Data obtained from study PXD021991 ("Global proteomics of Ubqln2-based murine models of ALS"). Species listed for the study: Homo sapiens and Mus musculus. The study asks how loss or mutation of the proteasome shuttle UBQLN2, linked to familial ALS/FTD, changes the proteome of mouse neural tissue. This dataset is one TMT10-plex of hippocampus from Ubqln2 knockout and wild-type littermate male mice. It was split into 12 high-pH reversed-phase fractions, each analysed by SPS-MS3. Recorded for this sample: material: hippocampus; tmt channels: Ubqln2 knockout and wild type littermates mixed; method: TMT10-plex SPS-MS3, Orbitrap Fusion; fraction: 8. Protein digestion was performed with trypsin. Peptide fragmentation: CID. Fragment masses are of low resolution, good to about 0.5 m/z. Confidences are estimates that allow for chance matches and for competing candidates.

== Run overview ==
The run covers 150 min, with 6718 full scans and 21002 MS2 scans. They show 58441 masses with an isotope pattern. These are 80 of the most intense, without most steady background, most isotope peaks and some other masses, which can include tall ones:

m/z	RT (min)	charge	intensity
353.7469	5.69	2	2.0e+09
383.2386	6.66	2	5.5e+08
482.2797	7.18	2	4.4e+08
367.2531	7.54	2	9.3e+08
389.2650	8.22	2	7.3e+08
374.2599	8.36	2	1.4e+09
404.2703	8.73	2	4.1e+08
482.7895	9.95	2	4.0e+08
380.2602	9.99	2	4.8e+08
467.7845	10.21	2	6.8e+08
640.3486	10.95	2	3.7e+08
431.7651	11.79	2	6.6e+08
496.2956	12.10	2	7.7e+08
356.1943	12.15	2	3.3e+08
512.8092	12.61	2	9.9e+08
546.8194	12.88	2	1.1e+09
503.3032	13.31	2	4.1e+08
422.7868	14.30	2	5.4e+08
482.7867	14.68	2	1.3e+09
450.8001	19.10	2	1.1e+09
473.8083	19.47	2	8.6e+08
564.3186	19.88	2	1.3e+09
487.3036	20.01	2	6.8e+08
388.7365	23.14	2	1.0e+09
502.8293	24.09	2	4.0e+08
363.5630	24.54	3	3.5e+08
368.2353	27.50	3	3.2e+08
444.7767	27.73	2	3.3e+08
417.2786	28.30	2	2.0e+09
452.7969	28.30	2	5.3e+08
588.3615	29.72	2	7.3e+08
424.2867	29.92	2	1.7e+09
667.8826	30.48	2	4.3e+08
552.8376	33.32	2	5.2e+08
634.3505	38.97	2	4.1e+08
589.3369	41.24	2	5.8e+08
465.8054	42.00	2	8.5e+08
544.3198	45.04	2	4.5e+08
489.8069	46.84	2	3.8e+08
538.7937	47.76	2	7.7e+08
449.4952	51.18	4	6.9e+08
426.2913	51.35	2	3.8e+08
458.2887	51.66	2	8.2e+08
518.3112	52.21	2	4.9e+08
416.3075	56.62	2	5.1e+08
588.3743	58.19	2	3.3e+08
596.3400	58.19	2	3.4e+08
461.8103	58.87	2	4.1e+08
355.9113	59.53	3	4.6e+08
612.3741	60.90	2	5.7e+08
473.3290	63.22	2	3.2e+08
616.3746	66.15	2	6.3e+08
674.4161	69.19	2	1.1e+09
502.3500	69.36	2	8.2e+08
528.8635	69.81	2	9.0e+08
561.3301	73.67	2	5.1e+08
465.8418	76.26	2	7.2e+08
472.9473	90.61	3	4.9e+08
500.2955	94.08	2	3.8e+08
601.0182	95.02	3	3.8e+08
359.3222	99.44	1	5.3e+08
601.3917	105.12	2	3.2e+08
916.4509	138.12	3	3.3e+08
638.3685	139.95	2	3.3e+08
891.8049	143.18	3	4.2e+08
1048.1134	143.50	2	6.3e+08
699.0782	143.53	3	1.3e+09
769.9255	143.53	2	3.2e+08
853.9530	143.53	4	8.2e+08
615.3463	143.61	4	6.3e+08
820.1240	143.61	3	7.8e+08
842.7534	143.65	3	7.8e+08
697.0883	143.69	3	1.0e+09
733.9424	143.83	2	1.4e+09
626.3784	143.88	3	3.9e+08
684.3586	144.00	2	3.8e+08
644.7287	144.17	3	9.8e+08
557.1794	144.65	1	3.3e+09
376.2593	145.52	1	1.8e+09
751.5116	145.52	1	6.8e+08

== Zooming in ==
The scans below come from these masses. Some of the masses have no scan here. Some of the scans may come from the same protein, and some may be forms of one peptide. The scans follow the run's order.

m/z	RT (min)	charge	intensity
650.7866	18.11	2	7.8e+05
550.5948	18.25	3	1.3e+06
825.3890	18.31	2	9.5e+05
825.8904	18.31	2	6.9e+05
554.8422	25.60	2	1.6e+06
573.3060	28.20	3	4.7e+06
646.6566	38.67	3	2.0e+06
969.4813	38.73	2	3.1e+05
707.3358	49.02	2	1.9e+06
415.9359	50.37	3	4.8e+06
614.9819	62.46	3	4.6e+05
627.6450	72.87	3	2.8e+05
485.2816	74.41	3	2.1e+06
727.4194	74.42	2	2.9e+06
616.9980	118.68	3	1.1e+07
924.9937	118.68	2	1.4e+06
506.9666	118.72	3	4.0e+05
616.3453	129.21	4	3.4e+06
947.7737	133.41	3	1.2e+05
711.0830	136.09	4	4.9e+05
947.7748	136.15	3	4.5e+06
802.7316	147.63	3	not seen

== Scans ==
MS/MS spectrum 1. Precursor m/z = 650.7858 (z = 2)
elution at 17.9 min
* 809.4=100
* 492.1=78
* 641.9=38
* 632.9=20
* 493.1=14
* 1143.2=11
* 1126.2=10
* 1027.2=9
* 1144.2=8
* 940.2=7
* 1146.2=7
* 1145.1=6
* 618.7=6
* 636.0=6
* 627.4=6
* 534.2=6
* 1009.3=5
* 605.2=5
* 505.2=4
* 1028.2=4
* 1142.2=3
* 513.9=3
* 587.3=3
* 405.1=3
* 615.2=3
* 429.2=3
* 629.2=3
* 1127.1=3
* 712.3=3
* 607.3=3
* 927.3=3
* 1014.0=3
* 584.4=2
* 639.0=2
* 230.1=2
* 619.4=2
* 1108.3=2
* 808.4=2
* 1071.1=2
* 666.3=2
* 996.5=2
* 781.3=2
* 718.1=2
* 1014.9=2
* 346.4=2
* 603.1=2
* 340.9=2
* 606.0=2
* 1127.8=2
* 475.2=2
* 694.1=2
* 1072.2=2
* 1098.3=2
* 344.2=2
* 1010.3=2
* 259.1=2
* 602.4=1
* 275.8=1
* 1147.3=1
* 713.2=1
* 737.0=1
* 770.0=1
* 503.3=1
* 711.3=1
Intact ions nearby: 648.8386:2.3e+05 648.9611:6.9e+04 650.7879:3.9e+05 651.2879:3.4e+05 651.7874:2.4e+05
Peak assignments: b5 809.4 | y4 492.1 | precursor-H2O 2+ 641.9 | y4 M+1 493.1 | b8 1126.2 | b7 1027.2 | b6 940.2 | b3 534.2 | b7-H2O 1009.3 | b7 M+1 1028.2 | b8 M+1 1127.1 | y5 607.3 | y7 927.3 | b8-H2O 1108.3 | b7-H2O M+1 1010.3
Match: [+229.1629]-GSC[+57.0215]C[+57.0215]DMSVR
Chance of being right: 0.99
Protein: Protocadherin 17 (Pcdh17, Q5HZI5)

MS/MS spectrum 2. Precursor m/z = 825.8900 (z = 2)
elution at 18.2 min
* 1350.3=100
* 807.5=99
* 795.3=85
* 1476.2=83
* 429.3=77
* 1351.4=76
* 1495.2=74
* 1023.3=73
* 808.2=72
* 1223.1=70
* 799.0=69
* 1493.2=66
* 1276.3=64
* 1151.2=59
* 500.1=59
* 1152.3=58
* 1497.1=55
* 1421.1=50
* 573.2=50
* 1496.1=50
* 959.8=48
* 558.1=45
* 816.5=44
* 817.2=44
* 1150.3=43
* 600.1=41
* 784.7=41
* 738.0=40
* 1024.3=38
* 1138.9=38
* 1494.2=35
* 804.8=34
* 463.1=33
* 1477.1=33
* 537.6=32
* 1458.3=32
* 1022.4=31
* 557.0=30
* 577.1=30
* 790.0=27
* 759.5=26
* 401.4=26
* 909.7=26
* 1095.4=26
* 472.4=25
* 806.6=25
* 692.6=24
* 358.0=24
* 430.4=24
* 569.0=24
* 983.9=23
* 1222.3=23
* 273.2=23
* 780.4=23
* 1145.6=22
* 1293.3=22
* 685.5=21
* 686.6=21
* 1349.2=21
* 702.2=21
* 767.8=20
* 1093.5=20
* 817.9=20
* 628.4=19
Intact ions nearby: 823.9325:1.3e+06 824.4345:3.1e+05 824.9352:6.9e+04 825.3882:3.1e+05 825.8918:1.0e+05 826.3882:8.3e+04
Peak assignments: b3 429.3 | b4 500.1 | precursor-H2O 2+ 816.5 | y13 1150.3 | y11 1022.4 | b5 557.0 | y5 577.1 | b2 358.0 | b3 M+1 430.4 | a1 273.2 | b7 685.5 | y16 1349.2 | y12 1093.5 | b6 628.4
Match: [+229.1629]-AGAAGAGGGC[+57.0215]GGAMAER picked at isotope +1
Chance of being right: 0.99
Protein: Isoform 3 of Echinoderm microtubule-associated protein-like 2 (Eml2, Q7TNG5-3)

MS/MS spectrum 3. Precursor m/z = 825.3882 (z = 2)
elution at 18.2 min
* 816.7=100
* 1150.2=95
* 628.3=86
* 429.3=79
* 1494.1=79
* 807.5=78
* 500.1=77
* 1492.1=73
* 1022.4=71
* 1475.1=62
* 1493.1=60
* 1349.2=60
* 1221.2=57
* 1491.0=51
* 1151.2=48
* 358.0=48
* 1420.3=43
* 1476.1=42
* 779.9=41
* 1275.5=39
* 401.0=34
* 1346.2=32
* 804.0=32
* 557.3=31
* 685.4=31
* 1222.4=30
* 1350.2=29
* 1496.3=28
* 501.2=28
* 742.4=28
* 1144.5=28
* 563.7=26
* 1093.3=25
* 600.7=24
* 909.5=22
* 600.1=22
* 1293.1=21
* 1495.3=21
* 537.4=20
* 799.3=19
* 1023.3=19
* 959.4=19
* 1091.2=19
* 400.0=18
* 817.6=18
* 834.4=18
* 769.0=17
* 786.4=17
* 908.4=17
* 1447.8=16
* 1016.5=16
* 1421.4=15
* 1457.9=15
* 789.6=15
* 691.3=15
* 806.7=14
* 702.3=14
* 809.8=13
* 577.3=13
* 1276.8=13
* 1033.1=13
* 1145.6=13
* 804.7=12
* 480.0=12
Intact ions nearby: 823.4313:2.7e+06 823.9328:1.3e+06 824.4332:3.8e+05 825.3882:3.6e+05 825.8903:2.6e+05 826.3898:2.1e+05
Peak assignments: y13 1150.2 | b6 628.3 | b3 429.3 | b4 500.1 | y11 1022.4 | y14 1221.2 | y13 M+1 1151.2 | b2 358.0 | b14 1275.5 | a3 401.0 | b5 557.3 | b7 685.4 | b4 M+1 501.2 | b8 742.4 | b13 1144.5 | y12 1093.3 | b9 799.3 | y11 M+1 1023.3 | b10 959.4 | y9 908.4 | b11 1016.5 | y7 691.3 | y5 577.3 | b13 M+1 1145.6
Match: [+229.1629]-AGAAGAGGGC[+57.0215]GGAMAER
Chance of being right: 0.99
Protein: Isoform 3 of Echinoderm microtubule-associated protein-like 2 (Eml2, Q7TNG5-3)

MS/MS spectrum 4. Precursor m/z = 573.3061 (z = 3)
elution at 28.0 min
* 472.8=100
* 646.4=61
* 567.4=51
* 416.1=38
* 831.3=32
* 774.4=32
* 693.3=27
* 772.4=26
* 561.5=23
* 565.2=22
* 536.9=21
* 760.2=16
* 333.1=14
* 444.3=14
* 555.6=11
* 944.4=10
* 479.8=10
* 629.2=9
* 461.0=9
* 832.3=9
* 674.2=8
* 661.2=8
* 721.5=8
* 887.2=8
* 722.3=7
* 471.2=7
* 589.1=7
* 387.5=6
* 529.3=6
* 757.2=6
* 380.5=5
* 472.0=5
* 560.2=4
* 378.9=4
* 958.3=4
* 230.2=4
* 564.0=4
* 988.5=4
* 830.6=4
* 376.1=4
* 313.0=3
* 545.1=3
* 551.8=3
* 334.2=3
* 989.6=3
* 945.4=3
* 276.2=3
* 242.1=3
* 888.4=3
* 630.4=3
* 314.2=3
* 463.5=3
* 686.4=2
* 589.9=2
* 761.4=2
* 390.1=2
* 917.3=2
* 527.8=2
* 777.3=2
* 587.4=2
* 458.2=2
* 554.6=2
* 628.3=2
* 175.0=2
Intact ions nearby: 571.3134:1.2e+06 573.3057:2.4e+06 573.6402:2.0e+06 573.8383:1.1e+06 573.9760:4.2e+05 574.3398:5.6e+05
Peak assignments: b8 2+ 472.8 | y6 646.4 | precursor-H2O 3+ 567.4 | b7 2+ 416.1 | b7 831.3 | y7 774.4 | b12 2+ 693.3 | b14 2+ 772.4 | b10 2+ 565.2 | b9 2+ 536.9 | b6 760.2 | y3 333.1 | y8 2+ 444.3 | b8 944.4 | y9 2+ 479.8 | b11 2+ or y6-NH3 629.2 | y4 461.0 | b7 M+1 832.3 | b5 661.2 | y8 887.2 | y5 589.1 | y10 2+ 529.3 | y9 958.3 | b8 M+1 945.4 | y2 276.2 | y8 M+1 888.4 | y5 M+1 589.9 | b6 M+1 761.4 | y1 175.0
Match: [+229.1629]-ASSEGVAIQGQQGTR
Chance of being right: 0.99
Protein: MKIAA0225 protein (Nup205, Q6ZQG1)

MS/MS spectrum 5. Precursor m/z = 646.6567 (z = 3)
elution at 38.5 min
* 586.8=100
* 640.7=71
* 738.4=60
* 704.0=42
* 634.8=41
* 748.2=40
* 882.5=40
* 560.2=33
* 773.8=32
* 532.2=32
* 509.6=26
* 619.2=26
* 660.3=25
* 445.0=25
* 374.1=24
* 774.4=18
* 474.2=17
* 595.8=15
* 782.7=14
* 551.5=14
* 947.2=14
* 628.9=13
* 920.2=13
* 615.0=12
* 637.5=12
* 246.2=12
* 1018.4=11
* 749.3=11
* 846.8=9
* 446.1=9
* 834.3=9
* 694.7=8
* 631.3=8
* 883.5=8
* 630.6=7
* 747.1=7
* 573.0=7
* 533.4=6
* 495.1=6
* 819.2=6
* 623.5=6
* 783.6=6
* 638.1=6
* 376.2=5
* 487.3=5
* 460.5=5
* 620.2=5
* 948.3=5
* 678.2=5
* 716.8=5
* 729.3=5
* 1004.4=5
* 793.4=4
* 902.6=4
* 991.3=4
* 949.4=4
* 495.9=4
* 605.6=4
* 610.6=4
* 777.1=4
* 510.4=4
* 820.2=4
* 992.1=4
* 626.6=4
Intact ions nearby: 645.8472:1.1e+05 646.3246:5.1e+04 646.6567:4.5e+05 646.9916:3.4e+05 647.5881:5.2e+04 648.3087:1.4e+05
Peak assignments: b10-H2O 2+ 586.8 | precursor-H2O 3+ 640.7 | b13-H2O 2+ 738.4 | b12 2+ 704.0 | y7 748.2 | b16 2+ 882.5 | b9 2+ 560.2 | b14-H2O 2+ 773.8 | y5 532.2 | b8 2+ 509.6 | y6 619.2 | b11 2+ 660.3 | y4 445.0 | y3 374.1 | b7 2+ 474.2 | b10 2+ 595.8 | b14 2+ 782.7 | b7 947.2 | y9 920.2 | y2 246.2 | b8 1018.4 | y7 M+1 749.3 | b15 2+ 846.8 | y4 M+1 446.1 | b6 834.3 | b12-H2O 2+ 694.7 | y8 819.2 | y9 2+ 460.5 | y6 M+1 620.2 | b7 M+1 948.3 | y10 991.3 | b5 777.1 | y8 M+1 820.2
Match: [+229.1629]-SC[+57.0215]QTAGIATAESSAQAR
Chance of being right: 0.99
Protein: Cytoplasmic dynein 2 intermediate chain 2 (Dync2i2, Q5U4F6)

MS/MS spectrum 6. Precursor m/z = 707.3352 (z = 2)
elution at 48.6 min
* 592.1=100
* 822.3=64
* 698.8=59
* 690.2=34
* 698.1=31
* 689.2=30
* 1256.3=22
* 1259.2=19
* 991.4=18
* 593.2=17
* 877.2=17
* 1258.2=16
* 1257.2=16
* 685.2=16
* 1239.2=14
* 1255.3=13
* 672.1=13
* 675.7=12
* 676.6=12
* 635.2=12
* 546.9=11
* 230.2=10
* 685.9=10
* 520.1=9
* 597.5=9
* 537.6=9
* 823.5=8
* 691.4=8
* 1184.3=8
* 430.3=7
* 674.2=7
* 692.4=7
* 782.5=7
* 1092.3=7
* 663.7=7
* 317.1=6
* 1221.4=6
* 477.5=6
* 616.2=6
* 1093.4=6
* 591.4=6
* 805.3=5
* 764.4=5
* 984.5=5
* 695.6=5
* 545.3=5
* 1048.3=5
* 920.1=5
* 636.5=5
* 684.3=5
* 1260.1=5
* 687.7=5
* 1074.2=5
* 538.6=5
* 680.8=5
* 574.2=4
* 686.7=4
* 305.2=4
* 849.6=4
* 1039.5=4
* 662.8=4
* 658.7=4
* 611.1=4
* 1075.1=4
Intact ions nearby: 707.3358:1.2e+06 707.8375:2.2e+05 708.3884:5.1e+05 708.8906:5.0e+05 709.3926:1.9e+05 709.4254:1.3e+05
Peak assignments: b3 592.1 | y7 822.3 | y6-NH3 or b4-NH3 690.2 | precursor-H2O 2+ 698.1 | b4-H2O 689.2 | b7 991.4 | b3 M+1 593.2 | b6 877.2 | y4-NH3 520.1 | b8 1092.3 | b1 317.1 | b9-H2O 1221.4 | y7-NH3 805.3 | b3-H2O 574.2
Match: [+229.1629]-SC[+57.0215]DDGLNTFR
Chance of being right: 0.99
Protein: Rho GTPase-activating protein 23 (Arhgap23, Q69ZH9)

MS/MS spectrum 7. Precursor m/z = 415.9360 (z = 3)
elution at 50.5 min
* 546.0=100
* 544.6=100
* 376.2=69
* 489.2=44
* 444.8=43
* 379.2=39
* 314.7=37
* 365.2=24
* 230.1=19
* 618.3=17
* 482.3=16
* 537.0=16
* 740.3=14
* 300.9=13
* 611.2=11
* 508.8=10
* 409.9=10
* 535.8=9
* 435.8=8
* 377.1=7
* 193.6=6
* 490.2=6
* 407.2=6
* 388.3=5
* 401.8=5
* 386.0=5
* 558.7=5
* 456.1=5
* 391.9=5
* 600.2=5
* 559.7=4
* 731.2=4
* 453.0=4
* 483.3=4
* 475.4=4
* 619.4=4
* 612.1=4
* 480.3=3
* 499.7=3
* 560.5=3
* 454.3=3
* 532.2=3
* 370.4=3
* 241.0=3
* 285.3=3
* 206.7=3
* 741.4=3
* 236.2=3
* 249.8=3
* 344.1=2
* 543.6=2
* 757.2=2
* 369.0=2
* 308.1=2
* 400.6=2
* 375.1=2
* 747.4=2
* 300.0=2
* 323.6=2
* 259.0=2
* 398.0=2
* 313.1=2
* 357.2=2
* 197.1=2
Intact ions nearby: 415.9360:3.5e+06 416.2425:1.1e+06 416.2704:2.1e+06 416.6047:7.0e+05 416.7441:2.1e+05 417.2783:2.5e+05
Peak assignments: y1 376.2 | y2 489.2 | y6 2+ 444.8 | b5 2+ 379.2 | precursor-H2O 3+ 409.9 | y1 M+1 377.1 | y2 M+1 490.2
Match: [+229.1629]-QLASQLK[+229.1629]
Chance of being right: 0.90
Protein: KN motif and ankyrin repeat domains 1 (Kank1, E9Q238)

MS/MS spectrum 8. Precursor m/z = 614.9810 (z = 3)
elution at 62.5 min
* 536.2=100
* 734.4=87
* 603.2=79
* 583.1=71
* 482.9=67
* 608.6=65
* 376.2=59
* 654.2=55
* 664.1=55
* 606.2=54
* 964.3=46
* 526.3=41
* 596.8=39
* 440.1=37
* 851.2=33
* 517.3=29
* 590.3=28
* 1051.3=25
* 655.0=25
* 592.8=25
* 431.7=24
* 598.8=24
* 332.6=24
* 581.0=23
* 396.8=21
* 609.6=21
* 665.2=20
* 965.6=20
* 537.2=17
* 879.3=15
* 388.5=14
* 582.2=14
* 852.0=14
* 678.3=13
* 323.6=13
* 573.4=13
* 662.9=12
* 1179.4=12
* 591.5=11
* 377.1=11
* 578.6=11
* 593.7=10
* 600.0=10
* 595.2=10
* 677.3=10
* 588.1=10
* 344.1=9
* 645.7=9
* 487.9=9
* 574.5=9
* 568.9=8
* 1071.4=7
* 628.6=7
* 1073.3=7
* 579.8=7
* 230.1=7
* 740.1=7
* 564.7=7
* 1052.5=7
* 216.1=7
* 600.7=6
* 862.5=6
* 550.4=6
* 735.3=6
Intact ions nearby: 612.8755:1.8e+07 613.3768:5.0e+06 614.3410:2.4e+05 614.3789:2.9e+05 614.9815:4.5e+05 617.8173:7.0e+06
Peak assignments: y2 536.2 | b10 2+ 734.4 | b6 2+ 482.9 | y1 376.2 | b9 2+ 654.2 | y3 664.1 | b6 964.3 | b7 2+ 526.3 | y5 2+ 440.1 | b5 851.2 | b7-H2O 2+ 517.3 | b8 2+ 590.3 | b7 1051.3 | y3 2+ 332.6 | y4 2+ 396.8 | y3 M+1 665.2 | y2 M+1 537.2 | y5 879.3 | b5 M+1 852.0 | b8 1179.4 | y1 M+1 377.1 | b7 M+1 1052.5
Match: [+229.1629]-AEYEELSQQC[+57.0215]K[+229.1629]
Chance of being right: 0.99
Protein: Short transient receptor potential channel 5 (Trpc5, Q9QX29)

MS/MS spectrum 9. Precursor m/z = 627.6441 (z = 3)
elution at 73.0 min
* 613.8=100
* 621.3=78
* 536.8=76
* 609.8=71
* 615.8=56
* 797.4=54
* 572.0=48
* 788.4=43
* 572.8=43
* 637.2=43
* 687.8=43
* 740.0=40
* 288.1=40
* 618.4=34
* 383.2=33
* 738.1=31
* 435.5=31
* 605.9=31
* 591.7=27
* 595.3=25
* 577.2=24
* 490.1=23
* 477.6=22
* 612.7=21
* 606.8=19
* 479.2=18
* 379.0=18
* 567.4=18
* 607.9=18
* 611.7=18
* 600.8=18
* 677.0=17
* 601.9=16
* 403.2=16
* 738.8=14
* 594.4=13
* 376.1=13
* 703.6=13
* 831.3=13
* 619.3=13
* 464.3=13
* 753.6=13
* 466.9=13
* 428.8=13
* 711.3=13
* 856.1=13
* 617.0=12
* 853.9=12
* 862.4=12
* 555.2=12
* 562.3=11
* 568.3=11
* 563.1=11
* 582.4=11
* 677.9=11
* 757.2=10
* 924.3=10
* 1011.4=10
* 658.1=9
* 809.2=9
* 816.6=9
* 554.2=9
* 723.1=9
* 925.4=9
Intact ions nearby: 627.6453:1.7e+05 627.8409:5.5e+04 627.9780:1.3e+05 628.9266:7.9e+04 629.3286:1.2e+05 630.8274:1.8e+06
Peak assignments: b8 2+ 536.8 | b13 2+ 797.4 | b9 2+ 572.0 | b13-H2O 2+ 788.4 | y5 637.2 | b12 2+ 740.0 | y2 288.1 | y6 738.1 | b6 2+ 435.5 | y4 490.1 | b7 2+ 479.2 | y3 403.2 | b14 2+ 853.9 | b3 555.2 | b5 757.2 | y8 924.3 | y9 1011.4 | y7 809.2
Match: [+229.1629]-HSTSDLSDATFSDIR
Chance of being right: 0.99
Protein: Rho GTPase-activating protein 23 (Arhgap23, Q69ZH9)

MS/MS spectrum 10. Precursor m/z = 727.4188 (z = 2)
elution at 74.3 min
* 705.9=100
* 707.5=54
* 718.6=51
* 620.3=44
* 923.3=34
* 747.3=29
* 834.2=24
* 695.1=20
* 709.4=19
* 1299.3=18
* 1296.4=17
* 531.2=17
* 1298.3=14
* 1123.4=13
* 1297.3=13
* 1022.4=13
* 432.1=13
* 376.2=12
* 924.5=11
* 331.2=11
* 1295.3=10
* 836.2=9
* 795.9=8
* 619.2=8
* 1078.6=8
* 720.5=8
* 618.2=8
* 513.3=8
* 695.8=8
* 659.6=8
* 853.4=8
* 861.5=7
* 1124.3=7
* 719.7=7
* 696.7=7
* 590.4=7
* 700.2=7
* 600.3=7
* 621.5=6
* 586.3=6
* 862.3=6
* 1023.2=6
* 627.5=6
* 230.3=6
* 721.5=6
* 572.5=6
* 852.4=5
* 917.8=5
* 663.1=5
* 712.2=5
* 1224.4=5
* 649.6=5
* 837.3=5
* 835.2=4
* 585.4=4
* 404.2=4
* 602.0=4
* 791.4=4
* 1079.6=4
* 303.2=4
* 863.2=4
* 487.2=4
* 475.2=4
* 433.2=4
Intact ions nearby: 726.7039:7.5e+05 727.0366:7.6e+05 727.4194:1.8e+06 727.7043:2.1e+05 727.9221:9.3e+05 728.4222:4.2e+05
Peak assignments: y4 707.5 | precursor-H2O 2+ 718.6 | y3 620.3 | y6 923.3 | b5 747.3 | b6 834.2 | b3 531.2 | y8 1123.4 | y7 1022.4 | b2 432.1 | y1 376.2 | y6 M+1 924.5 | b1 331.2 | y5 836.2 | b8 1078.6 | b4 618.2 | b3-H2O 513.3 | y8 M+1 1124.3 | a4 590.4 | b4-H2O 600.3 | y5 M+1 837.3 | b6 M+1 835.2 | a2 404.2 | b8 M+1 1079.6 | a1 303.2 | b2 M+1 433.2
Match: [+229.1629]-TTVSESPFK[+229.1629]
Chance of being right: 0.99
Protein: Inorganic pyrophosphatase (Ppa1, Q9D819)

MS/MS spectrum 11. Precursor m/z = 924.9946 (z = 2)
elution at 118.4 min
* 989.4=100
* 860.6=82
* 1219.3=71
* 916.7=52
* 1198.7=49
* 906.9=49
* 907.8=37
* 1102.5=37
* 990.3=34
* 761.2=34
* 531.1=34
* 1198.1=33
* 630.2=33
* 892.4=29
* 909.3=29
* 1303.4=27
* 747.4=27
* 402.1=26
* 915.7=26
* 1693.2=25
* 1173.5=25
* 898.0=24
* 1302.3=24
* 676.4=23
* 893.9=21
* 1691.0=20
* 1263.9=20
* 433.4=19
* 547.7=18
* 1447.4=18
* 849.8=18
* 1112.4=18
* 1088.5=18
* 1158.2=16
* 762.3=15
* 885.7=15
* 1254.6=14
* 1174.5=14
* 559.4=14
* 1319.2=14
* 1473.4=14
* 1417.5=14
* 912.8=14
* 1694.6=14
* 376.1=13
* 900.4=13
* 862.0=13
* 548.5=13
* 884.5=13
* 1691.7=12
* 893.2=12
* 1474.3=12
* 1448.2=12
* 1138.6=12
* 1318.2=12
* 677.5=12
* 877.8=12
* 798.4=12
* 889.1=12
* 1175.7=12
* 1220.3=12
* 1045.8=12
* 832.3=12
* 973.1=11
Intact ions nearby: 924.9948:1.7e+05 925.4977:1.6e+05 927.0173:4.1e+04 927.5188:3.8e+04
Peak assignments: y7 or b7 989.4 | y6 860.6 | y9 1219.3 | precursor-NH3 2+ 916.7 | b8 1102.5 | b5 761.2 | b3 531.1 | b4 630.2 | y5 747.4 | b2 402.1 | precursor-H2O 2+ 915.7 | b9 1173.5 | y4 676.4 | y2 433.4 | y8 1088.5 | b5 M+1 762.3 | b9 M+1 1174.5 | b12 1473.4 | y1 376.1 | b12 M+1 1474.3 | y4 M+1 677.5 | y9 M+1 1220.3
Match: [+229.1629]-GDEVMVELAENGK[+229.1629]
Chance of being right: 0.99
Protein: Myosin-10 (Myh10, Q61879)

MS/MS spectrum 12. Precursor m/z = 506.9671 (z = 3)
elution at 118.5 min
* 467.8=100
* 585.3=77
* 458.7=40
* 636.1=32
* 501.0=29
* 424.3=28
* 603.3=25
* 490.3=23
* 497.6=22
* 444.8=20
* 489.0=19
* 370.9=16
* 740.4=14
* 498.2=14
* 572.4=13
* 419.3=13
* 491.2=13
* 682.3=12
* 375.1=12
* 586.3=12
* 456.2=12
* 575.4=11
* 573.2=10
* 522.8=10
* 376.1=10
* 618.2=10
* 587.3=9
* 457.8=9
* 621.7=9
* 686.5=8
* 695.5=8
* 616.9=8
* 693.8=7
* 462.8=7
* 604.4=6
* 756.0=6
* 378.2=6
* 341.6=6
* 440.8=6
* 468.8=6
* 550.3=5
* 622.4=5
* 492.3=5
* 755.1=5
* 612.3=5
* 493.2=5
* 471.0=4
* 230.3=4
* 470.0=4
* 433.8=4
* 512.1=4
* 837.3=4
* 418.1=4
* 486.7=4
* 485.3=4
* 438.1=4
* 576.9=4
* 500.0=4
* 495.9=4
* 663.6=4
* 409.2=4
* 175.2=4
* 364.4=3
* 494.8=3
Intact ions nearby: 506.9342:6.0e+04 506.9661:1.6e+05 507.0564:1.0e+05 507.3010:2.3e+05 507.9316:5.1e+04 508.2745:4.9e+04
Peak assignments: y8 2+ 467.8 | b3 585.3 | b6 2+ 458.7 | precursor-H2O 3+ 501.0 | y5 603.3 | y4 490.3 | y6 2+ 370.9 | y6 740.4 | y7 2+ 419.3 | b4 682.3 | y3 375.1 | b3 M+1 586.3 | b2 456.2 | y5 M+1 604.4 | y7 837.3 | y1 175.2
Match: [+229.1629]-LIEPPHIDSLR
Chance of being right: 0.99
Protein: Putative ATP-dependent RNA helicase DHX57 (Dhx57, Q6P5D3)

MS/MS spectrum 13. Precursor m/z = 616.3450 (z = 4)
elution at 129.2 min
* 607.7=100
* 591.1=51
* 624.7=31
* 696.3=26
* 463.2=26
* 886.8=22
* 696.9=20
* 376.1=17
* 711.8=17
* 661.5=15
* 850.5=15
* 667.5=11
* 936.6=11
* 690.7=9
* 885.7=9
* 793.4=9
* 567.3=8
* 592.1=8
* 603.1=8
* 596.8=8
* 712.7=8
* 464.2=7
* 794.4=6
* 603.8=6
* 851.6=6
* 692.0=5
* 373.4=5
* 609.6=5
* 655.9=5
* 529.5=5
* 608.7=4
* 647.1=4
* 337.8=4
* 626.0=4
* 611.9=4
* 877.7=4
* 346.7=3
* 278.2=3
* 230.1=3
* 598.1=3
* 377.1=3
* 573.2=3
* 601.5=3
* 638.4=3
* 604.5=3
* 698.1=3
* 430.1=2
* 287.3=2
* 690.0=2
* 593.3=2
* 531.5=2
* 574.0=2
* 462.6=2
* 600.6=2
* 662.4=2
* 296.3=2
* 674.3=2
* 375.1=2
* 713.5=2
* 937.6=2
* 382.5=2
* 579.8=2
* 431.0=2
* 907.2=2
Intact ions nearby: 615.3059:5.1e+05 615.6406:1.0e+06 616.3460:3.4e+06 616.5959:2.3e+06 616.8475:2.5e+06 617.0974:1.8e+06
Peak assignments: y3 591.1 | y2 463.2 | y1 376.1 | b8 2+ 711.8 | b10 2+ 850.5 | b12 2+ 936.6 | b11 2+ 885.7 | b9 2+ 793.4 | y3 M+1 592.1 | y2 M+1 464.2 | y1 M+1 377.1 | y3-H2O 573.2
Match: [+229.1629]-K[+229.1629]FVEVMTEYNATQSK[+229.1629]
Chance of being right: 0.98
Protein: Syntaxin-1B (Stx1b, P61264)

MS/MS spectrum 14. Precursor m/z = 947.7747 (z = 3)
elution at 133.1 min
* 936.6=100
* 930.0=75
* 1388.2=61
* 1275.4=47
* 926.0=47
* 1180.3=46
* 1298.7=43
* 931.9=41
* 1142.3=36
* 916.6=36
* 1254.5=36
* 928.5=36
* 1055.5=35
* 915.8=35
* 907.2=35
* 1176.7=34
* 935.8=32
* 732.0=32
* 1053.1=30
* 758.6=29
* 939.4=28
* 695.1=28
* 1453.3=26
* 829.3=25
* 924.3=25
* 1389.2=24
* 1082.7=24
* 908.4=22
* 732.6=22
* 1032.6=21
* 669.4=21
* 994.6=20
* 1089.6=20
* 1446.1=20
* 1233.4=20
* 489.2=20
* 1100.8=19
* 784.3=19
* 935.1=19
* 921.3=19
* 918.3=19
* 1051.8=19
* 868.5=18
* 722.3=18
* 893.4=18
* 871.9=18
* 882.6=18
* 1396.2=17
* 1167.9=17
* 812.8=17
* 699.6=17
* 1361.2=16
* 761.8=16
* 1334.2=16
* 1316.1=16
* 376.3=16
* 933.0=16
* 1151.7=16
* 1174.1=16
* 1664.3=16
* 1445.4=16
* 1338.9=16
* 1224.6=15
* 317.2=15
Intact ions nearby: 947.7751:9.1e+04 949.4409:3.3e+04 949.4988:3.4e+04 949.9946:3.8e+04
Peak assignments: y10 936.6 | b9 1275.4 | y12 1180.3 | b23 2+ 1298.7 | b17 2+ 1055.5 | b20 2+ 1176.7 | y8 732.0 | y15 1453.3 | b5 829.3 | b4 669.4 | y5 489.2 | y16 2+ 784.3 | y10-H2O 918.3 | b20-H2O 2+ 1167.9 | b24 2+ 1334.2 | b11 1445.4 | y3 317.2
Match: [+229.1629]-VLNIC[+57.0215]SDDELGSEEDGFDGATAAAR
Chance of being right: 0.99
Protein: Protein phosphatase 3 catalytic subunit alpha (Ppp3ca, P63328)

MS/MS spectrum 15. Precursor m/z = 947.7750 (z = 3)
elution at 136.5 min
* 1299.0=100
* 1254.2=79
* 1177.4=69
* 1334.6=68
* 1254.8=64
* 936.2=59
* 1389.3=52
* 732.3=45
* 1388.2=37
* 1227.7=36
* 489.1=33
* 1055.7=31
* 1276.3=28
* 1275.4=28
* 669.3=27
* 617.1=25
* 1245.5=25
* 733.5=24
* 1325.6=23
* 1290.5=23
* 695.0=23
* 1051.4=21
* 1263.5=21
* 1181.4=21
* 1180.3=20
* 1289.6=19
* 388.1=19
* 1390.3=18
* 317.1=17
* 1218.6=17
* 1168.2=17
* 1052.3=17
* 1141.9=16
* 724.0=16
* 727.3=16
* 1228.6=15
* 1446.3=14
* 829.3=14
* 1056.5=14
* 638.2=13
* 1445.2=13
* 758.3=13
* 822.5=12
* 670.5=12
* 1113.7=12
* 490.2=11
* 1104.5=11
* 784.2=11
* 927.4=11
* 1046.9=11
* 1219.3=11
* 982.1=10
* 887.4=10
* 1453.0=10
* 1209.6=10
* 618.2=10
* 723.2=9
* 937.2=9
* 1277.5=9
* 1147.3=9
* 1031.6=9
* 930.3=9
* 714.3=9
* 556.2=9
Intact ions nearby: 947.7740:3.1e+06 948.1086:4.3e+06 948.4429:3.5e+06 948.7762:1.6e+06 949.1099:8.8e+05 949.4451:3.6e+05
Same precursor as scan 14, but 3 min later. Recurring here: that scan's b23 2+, b24 2+, y3, y5, y8, y10, y12 and y16 2+.
Peak assignments: b23 2+ 1299.0 | b22-H2O 2+ 1254.2 | b20 2+ 1177.4 | b24 2+ 1334.6 | y10 936.2 | y8 732.3 | b21 2+ 1227.7 | y5 489.1 | b17 2+ 1055.7 | b9 M+1 1276.3 | b9 1275.4 | b4 669.3 | y7 617.1 | y11 1051.4 | y12 1180.3 | b23-H2O 2+ 1289.6 | y4 388.1 | y3 317.1 | y11 M+1 1052.3 | y15 2+ 727.3 | b5 829.3 | b4 M+1 670.5 | y5 M+1 490.2 | y16 2+ 784.2 | b16 2+ 982.1 | y7 M+1 618.2 | y10 M+1 937.2 | b3 556.2
Match: [+229.1629]-VLNIC[+57.0215]SDDELGSEEDGFDGATAAAR
Chance of being right: 0.99
Protein: Protein phosphatase 3 catalytic subunit alpha (Ppp3ca, P63328)

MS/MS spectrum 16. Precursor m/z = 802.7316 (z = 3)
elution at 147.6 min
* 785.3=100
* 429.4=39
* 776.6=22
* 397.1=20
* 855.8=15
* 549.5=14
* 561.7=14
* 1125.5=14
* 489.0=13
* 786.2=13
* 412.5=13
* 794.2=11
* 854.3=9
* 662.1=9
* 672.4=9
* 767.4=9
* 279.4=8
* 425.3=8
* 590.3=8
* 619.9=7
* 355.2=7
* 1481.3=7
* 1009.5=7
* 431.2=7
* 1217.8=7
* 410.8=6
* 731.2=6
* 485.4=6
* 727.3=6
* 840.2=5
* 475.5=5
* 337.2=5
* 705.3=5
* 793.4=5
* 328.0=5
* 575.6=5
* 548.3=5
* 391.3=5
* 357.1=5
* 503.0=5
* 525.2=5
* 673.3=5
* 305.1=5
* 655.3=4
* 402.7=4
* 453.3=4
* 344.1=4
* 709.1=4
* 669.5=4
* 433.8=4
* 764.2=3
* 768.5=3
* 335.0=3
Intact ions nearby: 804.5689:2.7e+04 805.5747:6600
Peak assignments: no assignments
Match: unknown

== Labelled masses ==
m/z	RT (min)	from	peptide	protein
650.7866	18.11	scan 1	[+229.1629]-GSC[+57.0215]C[+57.0215]DMSVR	Pcdh17
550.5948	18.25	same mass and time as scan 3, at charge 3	[+229.1629]-AGAAGAGGGC[+57.0215]GGAMAER	Eml2
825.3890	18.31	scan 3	[+229.1629]-AGAAGAGGGC[+57.0215]GGAMAER	Eml2
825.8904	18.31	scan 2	[+229.1629]-AGAAGAGGGC[+57.0215]GGAMAER picked at isotope +1	Eml2
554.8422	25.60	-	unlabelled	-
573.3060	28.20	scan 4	[+229.1629]-ASSEGVAIQGQQGTR	Nup205
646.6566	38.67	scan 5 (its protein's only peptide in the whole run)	[+229.1629]-SC[+57.0215]QTAGIATAESSAQAR	Dync2i2 (rests on one peptide)
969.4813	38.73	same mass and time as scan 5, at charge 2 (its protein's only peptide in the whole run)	[+229.1629]-SC[+57.0215]QTAGIATAESSAQAR	Dync2i2 (rests on one peptide)
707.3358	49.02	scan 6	[+229.1629]-SC[+57.0215]DDGLNTFR	Arhgap23
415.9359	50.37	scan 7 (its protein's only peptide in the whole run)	[+229.1629]-QLASQLK[+229.1629]	Kank1 (rests on one peptide)
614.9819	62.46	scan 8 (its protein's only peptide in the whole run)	[+229.1629]-AEYEELSQQC[+57.0215]K[+229.1629]	Trpc5 (rests on one peptide)
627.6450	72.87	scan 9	[+229.1629]-HSTSDLSDATFSDIR	Arhgap23
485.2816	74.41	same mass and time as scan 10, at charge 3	[+229.1629]-TTVSESPFK[+229.1629]	Ppa1
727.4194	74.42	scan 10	[+229.1629]-TTVSESPFK[+229.1629]	Ppa1
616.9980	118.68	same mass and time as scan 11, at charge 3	[+229.1629]-GDEVMVELAENGK[+229.1629]	Myh10
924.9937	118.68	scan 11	[+229.1629]-GDEVMVELAENGK[+229.1629]	Myh10
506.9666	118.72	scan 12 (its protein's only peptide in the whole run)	[+229.1629]-LIEPPHIDSLR	Dhx57 (rests on one peptide)
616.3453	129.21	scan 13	[+229.1629]-K[+229.1629]FVEVMTEYNATQSK[+229.1629]	Stx1b
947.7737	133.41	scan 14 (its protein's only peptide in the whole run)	[+229.1629]-VLNIC[+57.0215]SDDELGSEEDGFDGATAAAR	Ppp3ca (rests on one peptide)
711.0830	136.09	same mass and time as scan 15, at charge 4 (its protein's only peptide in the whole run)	[+229.1629]-VLNIC[+57.0215]SDDELGSEEDGFDGATAAAR	Ppp3ca (rests on one peptide)
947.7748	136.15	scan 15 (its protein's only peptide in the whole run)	[+229.1629]-VLNIC[+57.0215]SDDELGSEEDGFDGATAAAR	Ppp3ca (rests on one peptide)
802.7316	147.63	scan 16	unlabelled	-

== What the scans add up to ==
- Scans 6 and 9: 2 peptides of Rho GTPase-activating protein 23 (Arhgap23, Q69ZH9). These scans cover residues 619-628 and 672-686 of its 1483 residues.